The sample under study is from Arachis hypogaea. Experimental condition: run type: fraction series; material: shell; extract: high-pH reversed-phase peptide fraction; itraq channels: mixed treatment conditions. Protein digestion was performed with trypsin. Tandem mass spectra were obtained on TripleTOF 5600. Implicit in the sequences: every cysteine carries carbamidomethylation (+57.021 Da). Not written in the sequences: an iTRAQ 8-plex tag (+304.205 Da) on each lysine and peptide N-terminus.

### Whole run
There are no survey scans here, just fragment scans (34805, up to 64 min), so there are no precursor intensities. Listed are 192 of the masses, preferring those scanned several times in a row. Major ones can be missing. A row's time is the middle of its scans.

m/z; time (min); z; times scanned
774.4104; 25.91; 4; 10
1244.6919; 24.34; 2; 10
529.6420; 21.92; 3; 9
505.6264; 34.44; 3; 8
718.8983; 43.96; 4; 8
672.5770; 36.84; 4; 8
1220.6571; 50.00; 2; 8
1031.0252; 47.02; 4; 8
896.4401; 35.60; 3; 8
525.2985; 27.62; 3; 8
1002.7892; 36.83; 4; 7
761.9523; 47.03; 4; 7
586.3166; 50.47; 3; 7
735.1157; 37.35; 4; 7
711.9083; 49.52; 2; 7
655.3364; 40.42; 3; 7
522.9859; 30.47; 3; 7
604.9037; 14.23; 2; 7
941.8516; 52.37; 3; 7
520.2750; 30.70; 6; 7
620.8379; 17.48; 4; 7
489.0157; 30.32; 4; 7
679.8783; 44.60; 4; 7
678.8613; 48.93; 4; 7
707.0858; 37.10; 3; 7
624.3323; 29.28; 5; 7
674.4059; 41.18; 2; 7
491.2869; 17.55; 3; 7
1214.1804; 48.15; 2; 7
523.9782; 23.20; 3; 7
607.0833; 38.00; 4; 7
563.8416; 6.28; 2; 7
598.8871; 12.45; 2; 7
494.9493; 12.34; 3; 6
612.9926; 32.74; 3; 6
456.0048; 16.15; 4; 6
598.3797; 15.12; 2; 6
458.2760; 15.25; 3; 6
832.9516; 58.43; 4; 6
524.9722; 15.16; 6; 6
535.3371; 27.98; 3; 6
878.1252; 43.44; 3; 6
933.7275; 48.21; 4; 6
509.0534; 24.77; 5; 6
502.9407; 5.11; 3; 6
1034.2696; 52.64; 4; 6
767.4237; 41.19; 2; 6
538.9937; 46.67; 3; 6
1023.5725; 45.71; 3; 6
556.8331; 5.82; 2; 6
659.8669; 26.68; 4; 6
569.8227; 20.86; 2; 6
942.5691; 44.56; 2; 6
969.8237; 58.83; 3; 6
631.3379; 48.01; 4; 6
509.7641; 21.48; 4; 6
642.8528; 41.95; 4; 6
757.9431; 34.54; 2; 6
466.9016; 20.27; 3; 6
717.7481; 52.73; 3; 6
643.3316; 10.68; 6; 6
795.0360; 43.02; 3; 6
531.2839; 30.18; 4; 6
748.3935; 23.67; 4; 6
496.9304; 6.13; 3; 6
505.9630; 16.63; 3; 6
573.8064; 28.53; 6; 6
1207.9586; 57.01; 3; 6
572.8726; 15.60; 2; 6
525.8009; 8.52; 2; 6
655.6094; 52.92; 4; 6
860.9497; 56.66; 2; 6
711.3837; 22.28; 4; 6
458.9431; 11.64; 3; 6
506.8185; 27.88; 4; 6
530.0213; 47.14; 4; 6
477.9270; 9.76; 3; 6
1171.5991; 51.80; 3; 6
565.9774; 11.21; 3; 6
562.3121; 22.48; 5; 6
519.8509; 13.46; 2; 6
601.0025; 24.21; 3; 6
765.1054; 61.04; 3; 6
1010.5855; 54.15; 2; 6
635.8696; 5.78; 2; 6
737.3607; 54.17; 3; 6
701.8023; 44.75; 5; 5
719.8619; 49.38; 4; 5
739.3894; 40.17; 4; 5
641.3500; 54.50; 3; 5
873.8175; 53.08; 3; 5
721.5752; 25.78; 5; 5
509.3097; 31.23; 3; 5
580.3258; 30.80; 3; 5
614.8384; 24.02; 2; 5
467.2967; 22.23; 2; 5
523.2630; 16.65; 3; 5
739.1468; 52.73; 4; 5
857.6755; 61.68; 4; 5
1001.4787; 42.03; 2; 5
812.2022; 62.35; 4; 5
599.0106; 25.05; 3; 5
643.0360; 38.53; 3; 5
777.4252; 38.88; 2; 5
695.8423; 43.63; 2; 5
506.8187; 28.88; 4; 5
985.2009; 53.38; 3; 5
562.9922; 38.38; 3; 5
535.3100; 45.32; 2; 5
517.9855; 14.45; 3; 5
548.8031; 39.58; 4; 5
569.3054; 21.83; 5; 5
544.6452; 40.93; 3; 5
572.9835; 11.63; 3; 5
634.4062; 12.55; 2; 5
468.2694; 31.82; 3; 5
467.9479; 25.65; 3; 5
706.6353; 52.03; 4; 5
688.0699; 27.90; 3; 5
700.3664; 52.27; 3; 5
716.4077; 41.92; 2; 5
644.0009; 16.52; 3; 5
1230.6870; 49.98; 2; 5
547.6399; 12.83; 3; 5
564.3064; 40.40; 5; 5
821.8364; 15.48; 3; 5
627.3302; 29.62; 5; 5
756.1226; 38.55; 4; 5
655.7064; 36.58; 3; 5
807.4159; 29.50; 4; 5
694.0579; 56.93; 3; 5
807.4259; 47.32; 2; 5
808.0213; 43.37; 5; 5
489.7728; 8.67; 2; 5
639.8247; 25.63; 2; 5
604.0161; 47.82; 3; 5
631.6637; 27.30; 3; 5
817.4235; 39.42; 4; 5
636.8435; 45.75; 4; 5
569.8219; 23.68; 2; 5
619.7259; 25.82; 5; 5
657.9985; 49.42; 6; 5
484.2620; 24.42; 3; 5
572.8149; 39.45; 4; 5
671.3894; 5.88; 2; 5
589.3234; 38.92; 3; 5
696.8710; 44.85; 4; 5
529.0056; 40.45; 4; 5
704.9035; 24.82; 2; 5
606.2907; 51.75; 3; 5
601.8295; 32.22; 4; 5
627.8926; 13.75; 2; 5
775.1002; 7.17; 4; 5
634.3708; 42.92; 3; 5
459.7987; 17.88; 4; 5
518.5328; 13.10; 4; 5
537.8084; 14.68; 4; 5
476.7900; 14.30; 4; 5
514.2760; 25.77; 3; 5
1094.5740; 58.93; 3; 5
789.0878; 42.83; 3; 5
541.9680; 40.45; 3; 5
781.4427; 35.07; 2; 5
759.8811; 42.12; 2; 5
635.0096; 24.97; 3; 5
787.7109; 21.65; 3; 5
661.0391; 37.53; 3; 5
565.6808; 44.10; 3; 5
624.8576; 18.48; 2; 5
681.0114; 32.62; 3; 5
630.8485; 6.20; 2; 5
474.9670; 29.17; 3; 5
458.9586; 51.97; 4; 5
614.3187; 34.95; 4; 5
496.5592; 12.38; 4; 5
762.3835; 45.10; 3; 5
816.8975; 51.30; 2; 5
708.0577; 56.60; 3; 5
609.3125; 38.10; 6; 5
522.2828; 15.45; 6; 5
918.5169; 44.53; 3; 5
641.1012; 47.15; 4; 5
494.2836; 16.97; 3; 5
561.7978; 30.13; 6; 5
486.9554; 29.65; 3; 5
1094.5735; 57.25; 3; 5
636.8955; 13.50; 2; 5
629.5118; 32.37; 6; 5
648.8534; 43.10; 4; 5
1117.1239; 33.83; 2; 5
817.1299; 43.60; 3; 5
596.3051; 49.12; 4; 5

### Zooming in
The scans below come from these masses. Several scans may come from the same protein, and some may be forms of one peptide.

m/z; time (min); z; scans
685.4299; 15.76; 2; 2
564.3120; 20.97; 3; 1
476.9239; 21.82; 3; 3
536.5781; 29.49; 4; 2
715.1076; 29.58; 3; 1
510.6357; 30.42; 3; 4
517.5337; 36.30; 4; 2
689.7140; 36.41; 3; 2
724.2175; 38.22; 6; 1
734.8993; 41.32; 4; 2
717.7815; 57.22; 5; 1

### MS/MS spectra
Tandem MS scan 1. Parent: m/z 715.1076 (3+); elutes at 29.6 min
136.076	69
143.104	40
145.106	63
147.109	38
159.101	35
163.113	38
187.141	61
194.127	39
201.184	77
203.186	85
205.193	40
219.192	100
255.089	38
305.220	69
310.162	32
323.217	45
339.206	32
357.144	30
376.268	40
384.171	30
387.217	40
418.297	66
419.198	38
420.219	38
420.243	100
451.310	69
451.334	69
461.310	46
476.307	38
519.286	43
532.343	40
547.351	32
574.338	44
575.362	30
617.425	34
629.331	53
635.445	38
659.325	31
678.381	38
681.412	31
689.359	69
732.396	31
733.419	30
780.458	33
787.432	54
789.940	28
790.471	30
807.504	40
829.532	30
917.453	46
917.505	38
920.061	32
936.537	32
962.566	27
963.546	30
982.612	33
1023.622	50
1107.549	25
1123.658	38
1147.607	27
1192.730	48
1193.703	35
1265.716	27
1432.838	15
Annotation: y(1) at 451.310 | y(3) at 635.445 | y(8) at 1192.730 | b(1) at 420.243 | b(3)²⁺ at 476.307 | b(7)²⁺ at 681.412 | b(9)²⁺ at 790.471
Shortlist:
- DVKPIAEFALK (90%)
From: protein disulfide-isomerase (Ahy_A07g031686, A0A445C4N5)

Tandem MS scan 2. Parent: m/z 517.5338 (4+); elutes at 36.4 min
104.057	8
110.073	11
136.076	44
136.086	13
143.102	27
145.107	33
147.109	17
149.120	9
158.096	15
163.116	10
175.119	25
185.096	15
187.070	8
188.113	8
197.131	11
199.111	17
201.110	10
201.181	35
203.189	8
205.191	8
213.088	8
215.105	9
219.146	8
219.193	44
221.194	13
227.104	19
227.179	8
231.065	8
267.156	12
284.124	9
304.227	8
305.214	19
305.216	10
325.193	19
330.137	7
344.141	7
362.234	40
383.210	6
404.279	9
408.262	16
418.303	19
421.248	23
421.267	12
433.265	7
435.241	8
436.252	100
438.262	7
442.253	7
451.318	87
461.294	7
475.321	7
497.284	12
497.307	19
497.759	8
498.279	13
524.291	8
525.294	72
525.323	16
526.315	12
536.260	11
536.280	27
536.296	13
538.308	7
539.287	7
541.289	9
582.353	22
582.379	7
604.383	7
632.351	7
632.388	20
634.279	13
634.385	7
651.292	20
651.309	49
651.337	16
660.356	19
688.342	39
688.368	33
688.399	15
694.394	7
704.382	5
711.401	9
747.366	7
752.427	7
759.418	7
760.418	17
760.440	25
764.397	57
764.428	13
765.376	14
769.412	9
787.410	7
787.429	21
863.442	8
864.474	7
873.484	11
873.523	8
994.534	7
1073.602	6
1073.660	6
Annotation: y(1) at 451.318 | y(2) at 582.353 | y(3) at 711.401 | y(6) at 994.534 | y(6)²⁺ at 497.759 | y(7)²⁺ at 541.289 | b(1) at 436.252 | b(4) at 760.440 | b(5) at 873.523 | y(11)-NH3²⁺ at 759.418 | a(1) at 408.262 | a(3) at 604.383 | whole tag at 305.214
Shortlist:
- MPVQLLSPEGEMK (99%)
From: Glucosamine/galactosamine-6-phosphate isomerase domain-containing protein (Ahy_A07g034189, A0A445CB67)

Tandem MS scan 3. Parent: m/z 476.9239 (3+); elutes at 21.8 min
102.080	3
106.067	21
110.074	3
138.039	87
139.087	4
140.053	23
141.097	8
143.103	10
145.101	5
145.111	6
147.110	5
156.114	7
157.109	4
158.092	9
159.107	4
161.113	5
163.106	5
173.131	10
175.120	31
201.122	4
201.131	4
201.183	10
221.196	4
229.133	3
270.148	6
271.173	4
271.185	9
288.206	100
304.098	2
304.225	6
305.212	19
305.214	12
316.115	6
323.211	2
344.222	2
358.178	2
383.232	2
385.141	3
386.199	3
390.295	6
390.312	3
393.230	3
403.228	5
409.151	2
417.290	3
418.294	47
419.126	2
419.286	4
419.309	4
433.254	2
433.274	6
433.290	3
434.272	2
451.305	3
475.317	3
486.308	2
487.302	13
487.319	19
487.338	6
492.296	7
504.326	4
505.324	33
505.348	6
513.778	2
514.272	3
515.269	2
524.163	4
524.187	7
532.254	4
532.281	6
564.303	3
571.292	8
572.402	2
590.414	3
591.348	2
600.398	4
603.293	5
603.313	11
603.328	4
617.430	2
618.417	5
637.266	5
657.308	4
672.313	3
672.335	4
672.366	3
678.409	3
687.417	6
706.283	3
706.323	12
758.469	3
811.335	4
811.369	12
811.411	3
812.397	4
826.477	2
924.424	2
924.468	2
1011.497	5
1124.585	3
Annotation: y(1) at 175.120 | y(3) at 393.230 | y(4) at 492.296 | b(1) at 433.274 | y(1)-H2O at 157.109 | y(1)-NH3 at 158.092 | y(2)-NH3 at 229.133 | whole tag at 305.214
Shortlist:
- QMADSVVFAR as its M+1 isotope (55%)
From: Thioredoxin domain-containing protein (Ahy_A06g026174, A0A445CJP2), if the peptide is right

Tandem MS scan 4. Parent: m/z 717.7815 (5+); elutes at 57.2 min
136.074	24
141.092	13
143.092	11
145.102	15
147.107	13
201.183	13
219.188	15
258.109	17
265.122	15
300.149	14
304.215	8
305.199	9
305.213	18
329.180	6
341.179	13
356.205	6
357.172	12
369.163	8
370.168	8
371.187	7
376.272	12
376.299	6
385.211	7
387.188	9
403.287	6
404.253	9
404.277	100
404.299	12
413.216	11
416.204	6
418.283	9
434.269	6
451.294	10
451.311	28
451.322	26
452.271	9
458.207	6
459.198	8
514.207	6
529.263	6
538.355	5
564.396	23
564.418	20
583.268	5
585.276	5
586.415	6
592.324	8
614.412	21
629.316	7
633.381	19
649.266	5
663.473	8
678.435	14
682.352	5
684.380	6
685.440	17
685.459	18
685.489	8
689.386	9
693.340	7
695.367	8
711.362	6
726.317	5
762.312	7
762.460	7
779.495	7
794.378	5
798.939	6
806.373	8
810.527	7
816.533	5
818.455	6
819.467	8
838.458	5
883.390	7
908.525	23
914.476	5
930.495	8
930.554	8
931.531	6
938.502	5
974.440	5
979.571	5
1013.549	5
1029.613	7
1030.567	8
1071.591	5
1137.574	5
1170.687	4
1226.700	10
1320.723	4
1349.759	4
Annotation: y(1) at 451.322 | y(2) at 564.396 | y(3) at 678.435 | y(4) at 779.495 | y(5) at 908.525 | y(6) at 1071.591 | y(7) at 1170.687 | b(1) at 404.277 | b(3) at 614.412 | b(4) at 685.459 | b(6) at 930.554 | b(7) at 1029.613 | y(4)-NH3 at 762.460 | b(9)-H2O at 1226.700 | a(3) at 586.415 | internal-AAD at 258.109 | internal-NTI at 329.180 | internal-DALS at 387.188 | internal-MNVN at 459.198 | Y immonium at 136.074 | whole tag at 305.213
Shortlist:
- VPIAMNVNTIDDALSAEVAADVYETNIK (90%)
From: Glucosamine/galactosamine-6-phosphate isomerase domain-containing protein (Ahy_A07g034189, A0A445CB67)

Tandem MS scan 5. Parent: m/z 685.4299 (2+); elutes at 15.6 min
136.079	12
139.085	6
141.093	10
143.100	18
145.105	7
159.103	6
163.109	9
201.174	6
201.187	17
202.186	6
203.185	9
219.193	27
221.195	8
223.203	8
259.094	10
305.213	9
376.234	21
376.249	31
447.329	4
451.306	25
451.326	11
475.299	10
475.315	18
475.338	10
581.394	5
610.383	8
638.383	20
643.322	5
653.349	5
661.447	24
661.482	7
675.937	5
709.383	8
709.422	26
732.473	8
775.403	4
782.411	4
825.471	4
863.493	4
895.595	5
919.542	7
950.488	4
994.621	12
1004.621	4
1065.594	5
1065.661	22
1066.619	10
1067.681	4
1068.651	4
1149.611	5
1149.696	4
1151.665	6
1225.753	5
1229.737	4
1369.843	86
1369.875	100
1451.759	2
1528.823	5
Annotation: y(1) at 451.326 | y(3) at 661.447 | y(6) at 994.621 | b(1) at 376.249 | b(2) at 475.315 | b(3) at 638.383 | b(4) at 709.422 | b(6) at 919.542 | a(2) at 447.329 | a(3) at 610.383 | whole tag at 305.213
Shortlist:
- AVYAPLK (80%)
From: protein disulfide-isomerase (Ahy_A07g031686, A0A445C4N5), if the peptide is right

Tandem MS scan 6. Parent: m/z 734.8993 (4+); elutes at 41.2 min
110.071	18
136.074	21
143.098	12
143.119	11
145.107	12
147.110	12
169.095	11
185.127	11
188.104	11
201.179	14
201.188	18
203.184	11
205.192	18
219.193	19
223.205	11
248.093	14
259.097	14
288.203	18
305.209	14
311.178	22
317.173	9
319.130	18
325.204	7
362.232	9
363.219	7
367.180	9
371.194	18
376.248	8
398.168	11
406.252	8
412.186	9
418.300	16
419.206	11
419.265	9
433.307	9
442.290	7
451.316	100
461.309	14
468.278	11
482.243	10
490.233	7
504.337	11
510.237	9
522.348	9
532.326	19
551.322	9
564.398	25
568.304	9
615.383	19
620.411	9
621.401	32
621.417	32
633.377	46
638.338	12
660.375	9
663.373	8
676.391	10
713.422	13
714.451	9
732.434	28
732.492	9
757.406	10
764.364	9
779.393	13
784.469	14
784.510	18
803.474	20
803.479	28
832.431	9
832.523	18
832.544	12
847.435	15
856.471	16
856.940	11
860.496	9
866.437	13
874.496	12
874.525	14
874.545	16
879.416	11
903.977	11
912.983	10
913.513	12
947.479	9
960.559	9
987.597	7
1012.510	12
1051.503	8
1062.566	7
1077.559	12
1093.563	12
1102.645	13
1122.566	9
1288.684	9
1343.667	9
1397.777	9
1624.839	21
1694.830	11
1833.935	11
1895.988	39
Annotation: y(1) at 451.316 | y(2) at 564.398 | y(3) at 621.417 | y(4) at 784.469 | y(5) at 913.513 | b(1) at 362.232 | b(2) at 461.309 | b(3) at 532.326 | b(4) at 633.377 | b(5) at 732.434 | b(6) at 803.479 | b(7) at 874.525 | b(8) at 987.597 | b(9) at 1102.645 | b(11) at 1288.684 | b(14) at 1624.839 | b(16)²⁺ at 912.983 | b(17) at 1895.988 | b(18)²⁺ at 1012.510 | b(4)-H2O at 615.383 | b(5)-H2O at 714.451 | b(15)-NH3 at 1694.830 | b(15)-H2O²⁺ at 847.435 | b(16)-H2O²⁺ at 903.977 | a(2) at 433.307 | a(3) at 504.337 | H immonium at 110.071 | Y immonium at 136.074 | whole tag at 305.209
Shortlist:
- GVATVAALDADAHQSLAQEYGIK (99%)
From: protein disulfide-isomerase (Ahy_A07g031686, A0A445C4N5)

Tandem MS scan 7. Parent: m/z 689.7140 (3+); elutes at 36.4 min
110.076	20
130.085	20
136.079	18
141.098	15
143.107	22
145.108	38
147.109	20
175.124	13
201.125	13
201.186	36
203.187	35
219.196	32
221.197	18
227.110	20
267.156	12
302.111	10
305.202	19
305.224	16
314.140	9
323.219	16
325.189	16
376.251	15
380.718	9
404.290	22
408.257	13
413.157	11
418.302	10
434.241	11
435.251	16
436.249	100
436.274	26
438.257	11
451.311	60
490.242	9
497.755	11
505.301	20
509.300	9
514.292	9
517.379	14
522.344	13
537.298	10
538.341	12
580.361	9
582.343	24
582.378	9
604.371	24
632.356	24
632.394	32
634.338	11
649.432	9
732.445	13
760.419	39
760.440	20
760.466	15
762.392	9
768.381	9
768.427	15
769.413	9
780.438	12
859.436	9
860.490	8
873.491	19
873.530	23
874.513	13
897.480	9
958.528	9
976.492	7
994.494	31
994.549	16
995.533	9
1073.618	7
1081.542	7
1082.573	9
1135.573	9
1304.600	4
Same neutral mass as scan 2, at another charge and at about the same time. Recurring here: that scan's b(1), b(4), b(5), y(1), y(2) and y(6)²⁺.
Annotation: y(1) at 451.311 | y(2) at 582.343 | y(4) at 768.427 | y(5) at 897.480 | y(6) at 994.494 | y(6)²⁺ at 497.755 | y(7) at 1081.542 | b(1) at 436.249 | b(4) at 760.440 | b(5) at 873.530 | b(7) at 1073.618 | y(6)-H2O at 976.492 | a(1) at 408.257 | a(2) at 505.301 | a(3) at 604.371
Shortlist:
- MPVQLLSPEGEMK (99%)
From: Glucosamine/galactosamine-6-phosphate isomerase domain-containing protein (Ahy_A07g034189, A0A445CB67)

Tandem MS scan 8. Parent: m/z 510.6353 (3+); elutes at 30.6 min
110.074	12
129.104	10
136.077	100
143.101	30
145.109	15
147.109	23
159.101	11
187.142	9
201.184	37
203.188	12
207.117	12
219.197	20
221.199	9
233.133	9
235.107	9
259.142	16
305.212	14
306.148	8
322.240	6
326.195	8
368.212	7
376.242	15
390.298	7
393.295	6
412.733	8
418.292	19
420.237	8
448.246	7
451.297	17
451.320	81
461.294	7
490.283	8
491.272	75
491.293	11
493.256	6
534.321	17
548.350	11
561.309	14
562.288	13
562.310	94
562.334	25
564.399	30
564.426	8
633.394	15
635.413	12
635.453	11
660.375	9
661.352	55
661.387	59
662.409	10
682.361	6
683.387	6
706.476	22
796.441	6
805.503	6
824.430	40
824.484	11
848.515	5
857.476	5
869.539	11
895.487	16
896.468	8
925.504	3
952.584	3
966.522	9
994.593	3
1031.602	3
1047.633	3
Annotation: y(1) at 451.320 | y(2) at 564.399 | y(4) at 706.476 | y(5) at 869.539 | b(2) at 491.272 | b(3) at 562.310 | b(4) at 661.387 | b(5) at 824.430 | b(6) at 895.487 | b(7) at 966.522 | a(3) at 534.321 | internal-YA at 235.107 | Y immonium at 136.077 | whole tag at 305.212
Shortlist:
- ADAVYAALK (99%)
From: Glucosamine/galactosamine-6-phosphate isomerase domain-containing protein (Ahy_A07g034189, A0A445CB67)

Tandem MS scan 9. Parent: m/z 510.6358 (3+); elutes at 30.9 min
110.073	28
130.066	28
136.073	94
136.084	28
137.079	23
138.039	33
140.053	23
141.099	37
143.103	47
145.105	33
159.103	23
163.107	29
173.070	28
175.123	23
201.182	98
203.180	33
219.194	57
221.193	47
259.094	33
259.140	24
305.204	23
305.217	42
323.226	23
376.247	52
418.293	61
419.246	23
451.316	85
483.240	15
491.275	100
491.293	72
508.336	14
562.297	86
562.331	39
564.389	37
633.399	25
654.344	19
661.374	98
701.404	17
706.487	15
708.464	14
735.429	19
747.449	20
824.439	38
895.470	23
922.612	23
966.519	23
The same precursor as scan 8 and at about the same time. The peaks in common include scan 8's b(2), b(4), b(5), b(6), b(7), y(1), y(2) and y(4).
Annotation: y(1) at 451.316 | y(2) at 564.389 | y(4) at 706.487 | b(1) at 376.247 | b(2) at 491.275 | b(4) at 661.374 | b(5) at 824.439 | b(6) at 895.470 | b(7) at 966.519 | Y immonium at 136.073
Shortlist:
- ADAVYAALK (99%)
From: Glucosamine/galactosamine-6-phosphate isomerase domain-containing protein (Ahy_A07g034189, A0A445CB67)

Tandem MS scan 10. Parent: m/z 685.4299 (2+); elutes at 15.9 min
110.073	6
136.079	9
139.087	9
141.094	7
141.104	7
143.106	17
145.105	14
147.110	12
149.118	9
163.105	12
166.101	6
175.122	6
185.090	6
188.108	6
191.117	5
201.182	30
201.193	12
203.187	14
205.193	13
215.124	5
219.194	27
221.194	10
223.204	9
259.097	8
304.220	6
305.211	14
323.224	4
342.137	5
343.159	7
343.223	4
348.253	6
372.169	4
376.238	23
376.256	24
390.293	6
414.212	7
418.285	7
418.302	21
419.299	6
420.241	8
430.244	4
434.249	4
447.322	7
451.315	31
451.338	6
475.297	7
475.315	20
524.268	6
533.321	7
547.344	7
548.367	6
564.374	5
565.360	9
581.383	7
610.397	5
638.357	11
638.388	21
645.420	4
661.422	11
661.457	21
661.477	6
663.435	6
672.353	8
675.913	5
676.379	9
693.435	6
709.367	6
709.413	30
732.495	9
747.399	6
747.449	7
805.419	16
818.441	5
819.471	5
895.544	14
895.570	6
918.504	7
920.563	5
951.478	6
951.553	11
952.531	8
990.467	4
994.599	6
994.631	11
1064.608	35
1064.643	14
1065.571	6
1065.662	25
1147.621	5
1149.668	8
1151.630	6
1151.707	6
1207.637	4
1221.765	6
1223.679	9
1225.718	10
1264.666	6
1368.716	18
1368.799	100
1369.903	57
Annotation: y(1) at 451.315 | y(3) at 661.457 | y(4) at 732.495 | y(5) at 895.544 | y(6) at 994.631 | b(1) at 376.256 | b(2) at 475.315 | b(3) at 638.388 | b(4) at 709.413 | a(1) at 348.253 | a(2) at 447.322 | a(3) at 610.397 | Y immonium at 136.079 | whole tag at 305.211
Shortlist:
- AVYAPLK (90%)
From: protein disulfide-isomerase (Ahy_A07g031686, A0A445C4N5)

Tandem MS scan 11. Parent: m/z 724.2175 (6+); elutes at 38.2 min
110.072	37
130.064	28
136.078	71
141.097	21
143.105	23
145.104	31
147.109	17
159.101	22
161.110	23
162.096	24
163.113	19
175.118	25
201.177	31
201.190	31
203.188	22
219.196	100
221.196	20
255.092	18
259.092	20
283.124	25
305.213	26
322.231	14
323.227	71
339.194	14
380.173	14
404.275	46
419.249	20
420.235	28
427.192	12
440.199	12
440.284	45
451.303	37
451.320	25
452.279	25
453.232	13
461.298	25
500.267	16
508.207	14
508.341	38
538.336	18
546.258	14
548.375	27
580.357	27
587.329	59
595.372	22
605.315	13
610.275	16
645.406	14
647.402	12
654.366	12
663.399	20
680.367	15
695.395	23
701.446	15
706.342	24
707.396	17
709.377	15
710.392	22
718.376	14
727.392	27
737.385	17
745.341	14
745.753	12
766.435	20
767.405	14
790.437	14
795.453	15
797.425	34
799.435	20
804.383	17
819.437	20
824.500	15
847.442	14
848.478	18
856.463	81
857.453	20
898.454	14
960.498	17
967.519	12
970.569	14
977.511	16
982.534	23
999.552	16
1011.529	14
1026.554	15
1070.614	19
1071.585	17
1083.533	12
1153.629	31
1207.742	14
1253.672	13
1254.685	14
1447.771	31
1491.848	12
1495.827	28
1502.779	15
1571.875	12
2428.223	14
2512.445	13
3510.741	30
Annotation: no ion series assigned
Shortlist: none found

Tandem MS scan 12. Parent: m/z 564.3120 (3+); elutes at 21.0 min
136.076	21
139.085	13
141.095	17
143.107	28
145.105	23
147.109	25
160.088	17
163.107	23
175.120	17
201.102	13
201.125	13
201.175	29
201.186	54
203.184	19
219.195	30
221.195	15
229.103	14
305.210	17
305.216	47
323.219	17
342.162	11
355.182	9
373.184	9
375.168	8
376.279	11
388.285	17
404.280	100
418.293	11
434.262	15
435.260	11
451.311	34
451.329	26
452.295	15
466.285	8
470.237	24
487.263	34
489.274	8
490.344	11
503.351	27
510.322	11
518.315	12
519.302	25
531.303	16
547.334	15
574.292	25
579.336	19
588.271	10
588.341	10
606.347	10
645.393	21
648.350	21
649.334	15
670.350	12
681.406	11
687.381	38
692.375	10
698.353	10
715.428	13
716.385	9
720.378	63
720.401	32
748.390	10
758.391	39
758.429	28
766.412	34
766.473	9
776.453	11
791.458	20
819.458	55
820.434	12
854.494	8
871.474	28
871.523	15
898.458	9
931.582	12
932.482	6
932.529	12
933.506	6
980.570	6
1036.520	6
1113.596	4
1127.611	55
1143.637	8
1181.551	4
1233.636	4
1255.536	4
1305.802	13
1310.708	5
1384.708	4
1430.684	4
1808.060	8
Annotation: y(1) at 175.120 | y(4) at 487.263 | y(5) at 574.292 | y(6) at 687.381 | y(7) at 758.429 | b(1) at 404.280 | b(2) at 519.302 | b(3) at 606.347 | b(4) at 720.378 | b(5) at 819.458 | b(6) at 932.529 | y(3)-NH3 at 373.184 | y(4)-NH3 at 470.237 | y(6)-NH3 at 670.350 | b(3)-H2O at 588.341 | a(1) at 376.279 | a(5) at 791.458 | whole tag at 305.216
Shortlist:
- VDSNVIALSPNTR as its M+1 isotope (99%)
From: Glucosamine/galactosamine-6-phosphate isomerase domain-containing protein (Ahy_A07g034189, A0A445CB67)

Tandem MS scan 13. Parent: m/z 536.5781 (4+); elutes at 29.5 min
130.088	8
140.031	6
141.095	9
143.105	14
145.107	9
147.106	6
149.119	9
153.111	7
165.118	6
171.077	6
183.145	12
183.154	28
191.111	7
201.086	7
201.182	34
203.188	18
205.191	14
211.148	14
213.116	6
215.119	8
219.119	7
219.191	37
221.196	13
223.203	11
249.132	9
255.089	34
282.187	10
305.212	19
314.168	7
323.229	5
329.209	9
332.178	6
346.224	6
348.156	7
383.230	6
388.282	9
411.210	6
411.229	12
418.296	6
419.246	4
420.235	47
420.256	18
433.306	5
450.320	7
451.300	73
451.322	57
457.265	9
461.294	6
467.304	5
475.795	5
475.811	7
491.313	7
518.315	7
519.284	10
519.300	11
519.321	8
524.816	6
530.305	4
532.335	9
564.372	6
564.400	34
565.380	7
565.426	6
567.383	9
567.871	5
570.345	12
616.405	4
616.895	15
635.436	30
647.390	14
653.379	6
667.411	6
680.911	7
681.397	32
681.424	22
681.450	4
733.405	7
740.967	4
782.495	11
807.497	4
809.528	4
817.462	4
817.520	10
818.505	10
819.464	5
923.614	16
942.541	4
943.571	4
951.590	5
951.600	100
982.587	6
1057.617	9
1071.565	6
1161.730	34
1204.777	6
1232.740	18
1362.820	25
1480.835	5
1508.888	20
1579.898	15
Same neutral mass as scan 1, at another charge and at about the same time. Recurring here: that scan's b(1), b(7)²⁺, y(1) and y(3).
Annotation: y(1) at 451.322 | y(2) at 564.400 | y(3) at 635.436 | y(4) at 782.495 | y(6) at 982.587 | b(1) at 420.235 | b(2) at 519.300 | b(3) at 951.600 | b(5) at 1161.730 | b(6)²⁺ at 616.895 | b(7)²⁺ at 681.424 | b(8) at 1508.888 | y(1)-H2O at 433.306 | b(3)-H2O²⁺ at 467.304 | a(2) at 491.313 | a(3) at 923.614 | p-NH3⁴⁺ at 532.335 | internal-IAE at 314.168 | internal-AEF at 348.156 | whole tag at 305.212
Shortlist:
- DVKPIAEFALK (99%)
From: protein disulfide-isomerase (Ahy_A07g031686, A0A445C4N5)

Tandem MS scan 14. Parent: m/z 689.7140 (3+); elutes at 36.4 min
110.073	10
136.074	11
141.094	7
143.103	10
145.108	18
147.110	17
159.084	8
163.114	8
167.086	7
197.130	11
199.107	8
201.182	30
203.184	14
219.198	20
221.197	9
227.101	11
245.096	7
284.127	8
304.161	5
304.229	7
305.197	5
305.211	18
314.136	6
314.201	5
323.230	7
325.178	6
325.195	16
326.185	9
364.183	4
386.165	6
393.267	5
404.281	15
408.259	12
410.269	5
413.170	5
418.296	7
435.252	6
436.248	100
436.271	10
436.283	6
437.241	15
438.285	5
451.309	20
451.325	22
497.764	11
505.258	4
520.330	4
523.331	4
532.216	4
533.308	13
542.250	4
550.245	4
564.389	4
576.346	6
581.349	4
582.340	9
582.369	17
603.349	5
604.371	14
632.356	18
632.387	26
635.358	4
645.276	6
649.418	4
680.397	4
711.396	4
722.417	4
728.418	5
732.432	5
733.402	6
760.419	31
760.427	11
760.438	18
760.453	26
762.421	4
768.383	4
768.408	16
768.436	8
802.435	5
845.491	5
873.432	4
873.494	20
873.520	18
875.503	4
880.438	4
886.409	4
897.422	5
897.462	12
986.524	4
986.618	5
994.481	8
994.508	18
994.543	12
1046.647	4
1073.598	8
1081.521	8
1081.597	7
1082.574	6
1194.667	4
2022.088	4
Same precursor as scan 7 and at about the same time. Shared peaks include that scan's b(1), b(4), b(5), y(4), y(5), y(6) and y(6)²⁺.
Annotation: y(1) at 451.325 | y(2) at 582.369 | y(3) at 711.396 | y(4) at 768.436 | y(5) at 897.462 | y(6) at 994.508 | y(6)²⁺ at 497.764 | b(1) at 436.248 | b(2) at 533.308 | b(4) at 760.427 | b(5) at 873.520 | b(6) at 986.618 | y(5)-NH3 at 880.438 | a(1) at 408.259 | a(3) at 604.371 | internal-PEG at 284.127 | internal-SPE at 314.136 | internal-PEGE at 413.170
Shortlist:
- MPVQLLSPEGEMK (99%)
From: Glucosamine/galactosamine-6-phosphate isomerase domain-containing protein (Ahy_A07g034189, A0A445CB67)

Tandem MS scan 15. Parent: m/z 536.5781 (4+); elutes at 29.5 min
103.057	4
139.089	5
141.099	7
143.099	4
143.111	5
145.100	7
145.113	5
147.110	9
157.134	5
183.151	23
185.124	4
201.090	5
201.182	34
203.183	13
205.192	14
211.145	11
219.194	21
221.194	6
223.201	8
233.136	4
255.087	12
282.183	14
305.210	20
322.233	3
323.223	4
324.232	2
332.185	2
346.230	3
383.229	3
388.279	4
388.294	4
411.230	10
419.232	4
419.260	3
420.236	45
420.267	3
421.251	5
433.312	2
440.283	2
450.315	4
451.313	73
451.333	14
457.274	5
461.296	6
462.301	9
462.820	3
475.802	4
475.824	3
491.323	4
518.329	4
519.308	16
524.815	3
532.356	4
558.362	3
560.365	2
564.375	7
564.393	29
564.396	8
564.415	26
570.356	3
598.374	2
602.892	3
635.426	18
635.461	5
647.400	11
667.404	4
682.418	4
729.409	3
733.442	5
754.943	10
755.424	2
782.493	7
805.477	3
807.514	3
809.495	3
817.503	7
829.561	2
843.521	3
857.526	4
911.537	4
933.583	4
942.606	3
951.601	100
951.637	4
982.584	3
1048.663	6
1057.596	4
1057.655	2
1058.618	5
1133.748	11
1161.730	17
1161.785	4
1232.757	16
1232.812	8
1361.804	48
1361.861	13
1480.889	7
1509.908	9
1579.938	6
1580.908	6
The same precursor as scan 13 and at about the same time. Shared peaks include that scan's b(2), b(3), b(5), y(1), y(2), y(3), y(4) and y(6).
Annotation: y(1) at 451.313 | y(2) at 564.396 | y(3) at 635.426 | y(4) at 782.493 | y(5) at 911.537 | y(6) at 982.584 | b(1) at 420.236 | b(2) at 519.308 | b(3) at 951.601 | b(4) at 1048.663 | b(5) at 1161.730 | b(6) at 1232.757 | b(7) at 1361.804 | b(8)²⁺ at 754.943 | b(9) at 1579.938 | b(3)-H2O at 933.583 | a(2) at 491.323 | whole tag at 305.210
Shortlist:
- DVKPIAEFALK (99%)
From: protein disulfide-isomerase (Ahy_A07g031686, A0A445C4N5)

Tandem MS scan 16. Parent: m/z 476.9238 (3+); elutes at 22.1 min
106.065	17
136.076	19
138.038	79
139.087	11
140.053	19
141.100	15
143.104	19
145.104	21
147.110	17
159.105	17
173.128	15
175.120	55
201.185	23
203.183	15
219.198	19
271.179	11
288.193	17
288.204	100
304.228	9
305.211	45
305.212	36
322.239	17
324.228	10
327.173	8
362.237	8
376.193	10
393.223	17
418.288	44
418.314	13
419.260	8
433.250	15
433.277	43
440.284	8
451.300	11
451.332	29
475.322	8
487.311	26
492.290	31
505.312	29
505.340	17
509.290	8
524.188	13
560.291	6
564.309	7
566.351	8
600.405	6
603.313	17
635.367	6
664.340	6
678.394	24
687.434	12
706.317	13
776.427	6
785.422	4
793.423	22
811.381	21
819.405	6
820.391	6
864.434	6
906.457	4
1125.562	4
Annotation: y(1) at 175.120 | y(3) at 393.223 | y(4) at 492.290 | y(6) at 678.394 | y(7) at 793.423 | b(1) at 433.277 | b(2) at 564.309 | y(3)-NH3 at 376.193 | b(5)-H2O at 819.405 | b(5)-NH3 at 820.391 | whole tag at 305.212
Shortlist:
- QMADSVVFAR as its M+1 isotope (99%)
From: Thioredoxin domain-containing protein (Ahy_A06g026174, A0A445CJP2)

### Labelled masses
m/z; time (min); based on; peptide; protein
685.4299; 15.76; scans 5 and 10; AVYAPLK; protein disulfide-isomerase (A0A445C4N5)
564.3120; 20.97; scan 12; VDSNVIALSPNTR as its M+1 isotope; Glucosamine/galactosamine-6-phosphate isomerase domain-containing protein (A0A445CB67)
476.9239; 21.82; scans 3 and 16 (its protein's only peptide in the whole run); QMADSVVFAR as its M+1 isotope; Thioredoxin domain-containing protein (A0A445CJP2) (rests on one peptide)
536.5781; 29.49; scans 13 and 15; DVKPIAEFALK; protein disulfide-isomerase (A0A445C4N5)
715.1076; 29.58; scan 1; DVKPIAEFALK; protein disulfide-isomerase (A0A445C4N5)
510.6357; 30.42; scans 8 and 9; ADAVYAALK; Glucosamine/galactosamine-6-phosphate isomerase domain-containing protein (A0A445CB67)
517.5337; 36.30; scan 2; MPVQLLSPEGEMK; Glucosamine/galactosamine-6-phosphate isomerase domain-containing protein (A0A445CB67)
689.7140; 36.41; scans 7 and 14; MPVQLLSPEGEMK; Glucosamine/galactosamine-6-phosphate isomerase domain-containing protein (A0A445CB67)
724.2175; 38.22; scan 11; unlabelled; -
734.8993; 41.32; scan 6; GVATVAALDADAHQSLAQEYGIK; protein disulfide-isomerase (A0A445C4N5)
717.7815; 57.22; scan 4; VPIAMNVNTIDDALSAEVAADVYETNIK; Glucosamine/galactosamine-6-phosphate isomerase domain-containing protein (A0A445CB67)

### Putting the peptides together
- Scans 1, 6, 10, 13 and 15: 3 peptides of protein disulfide-isomerase (Ahy_A07g031686, A0A445C4N5). These scans cover residues 82-104, 126-136 and 366-372 of its 438 residues. Scan 5 may belong here too.
- Scans 2, 4, 7, 8, 9, 12 and 14: 4 peptides of Glucosamine/galactosamine-6-phosphate isomerase domain-containing protein (Ahy_A07g034189, A0A445CB67). These scans cover residues 267-294, 297-309, 379-387 and 395-407 of its 420 residues.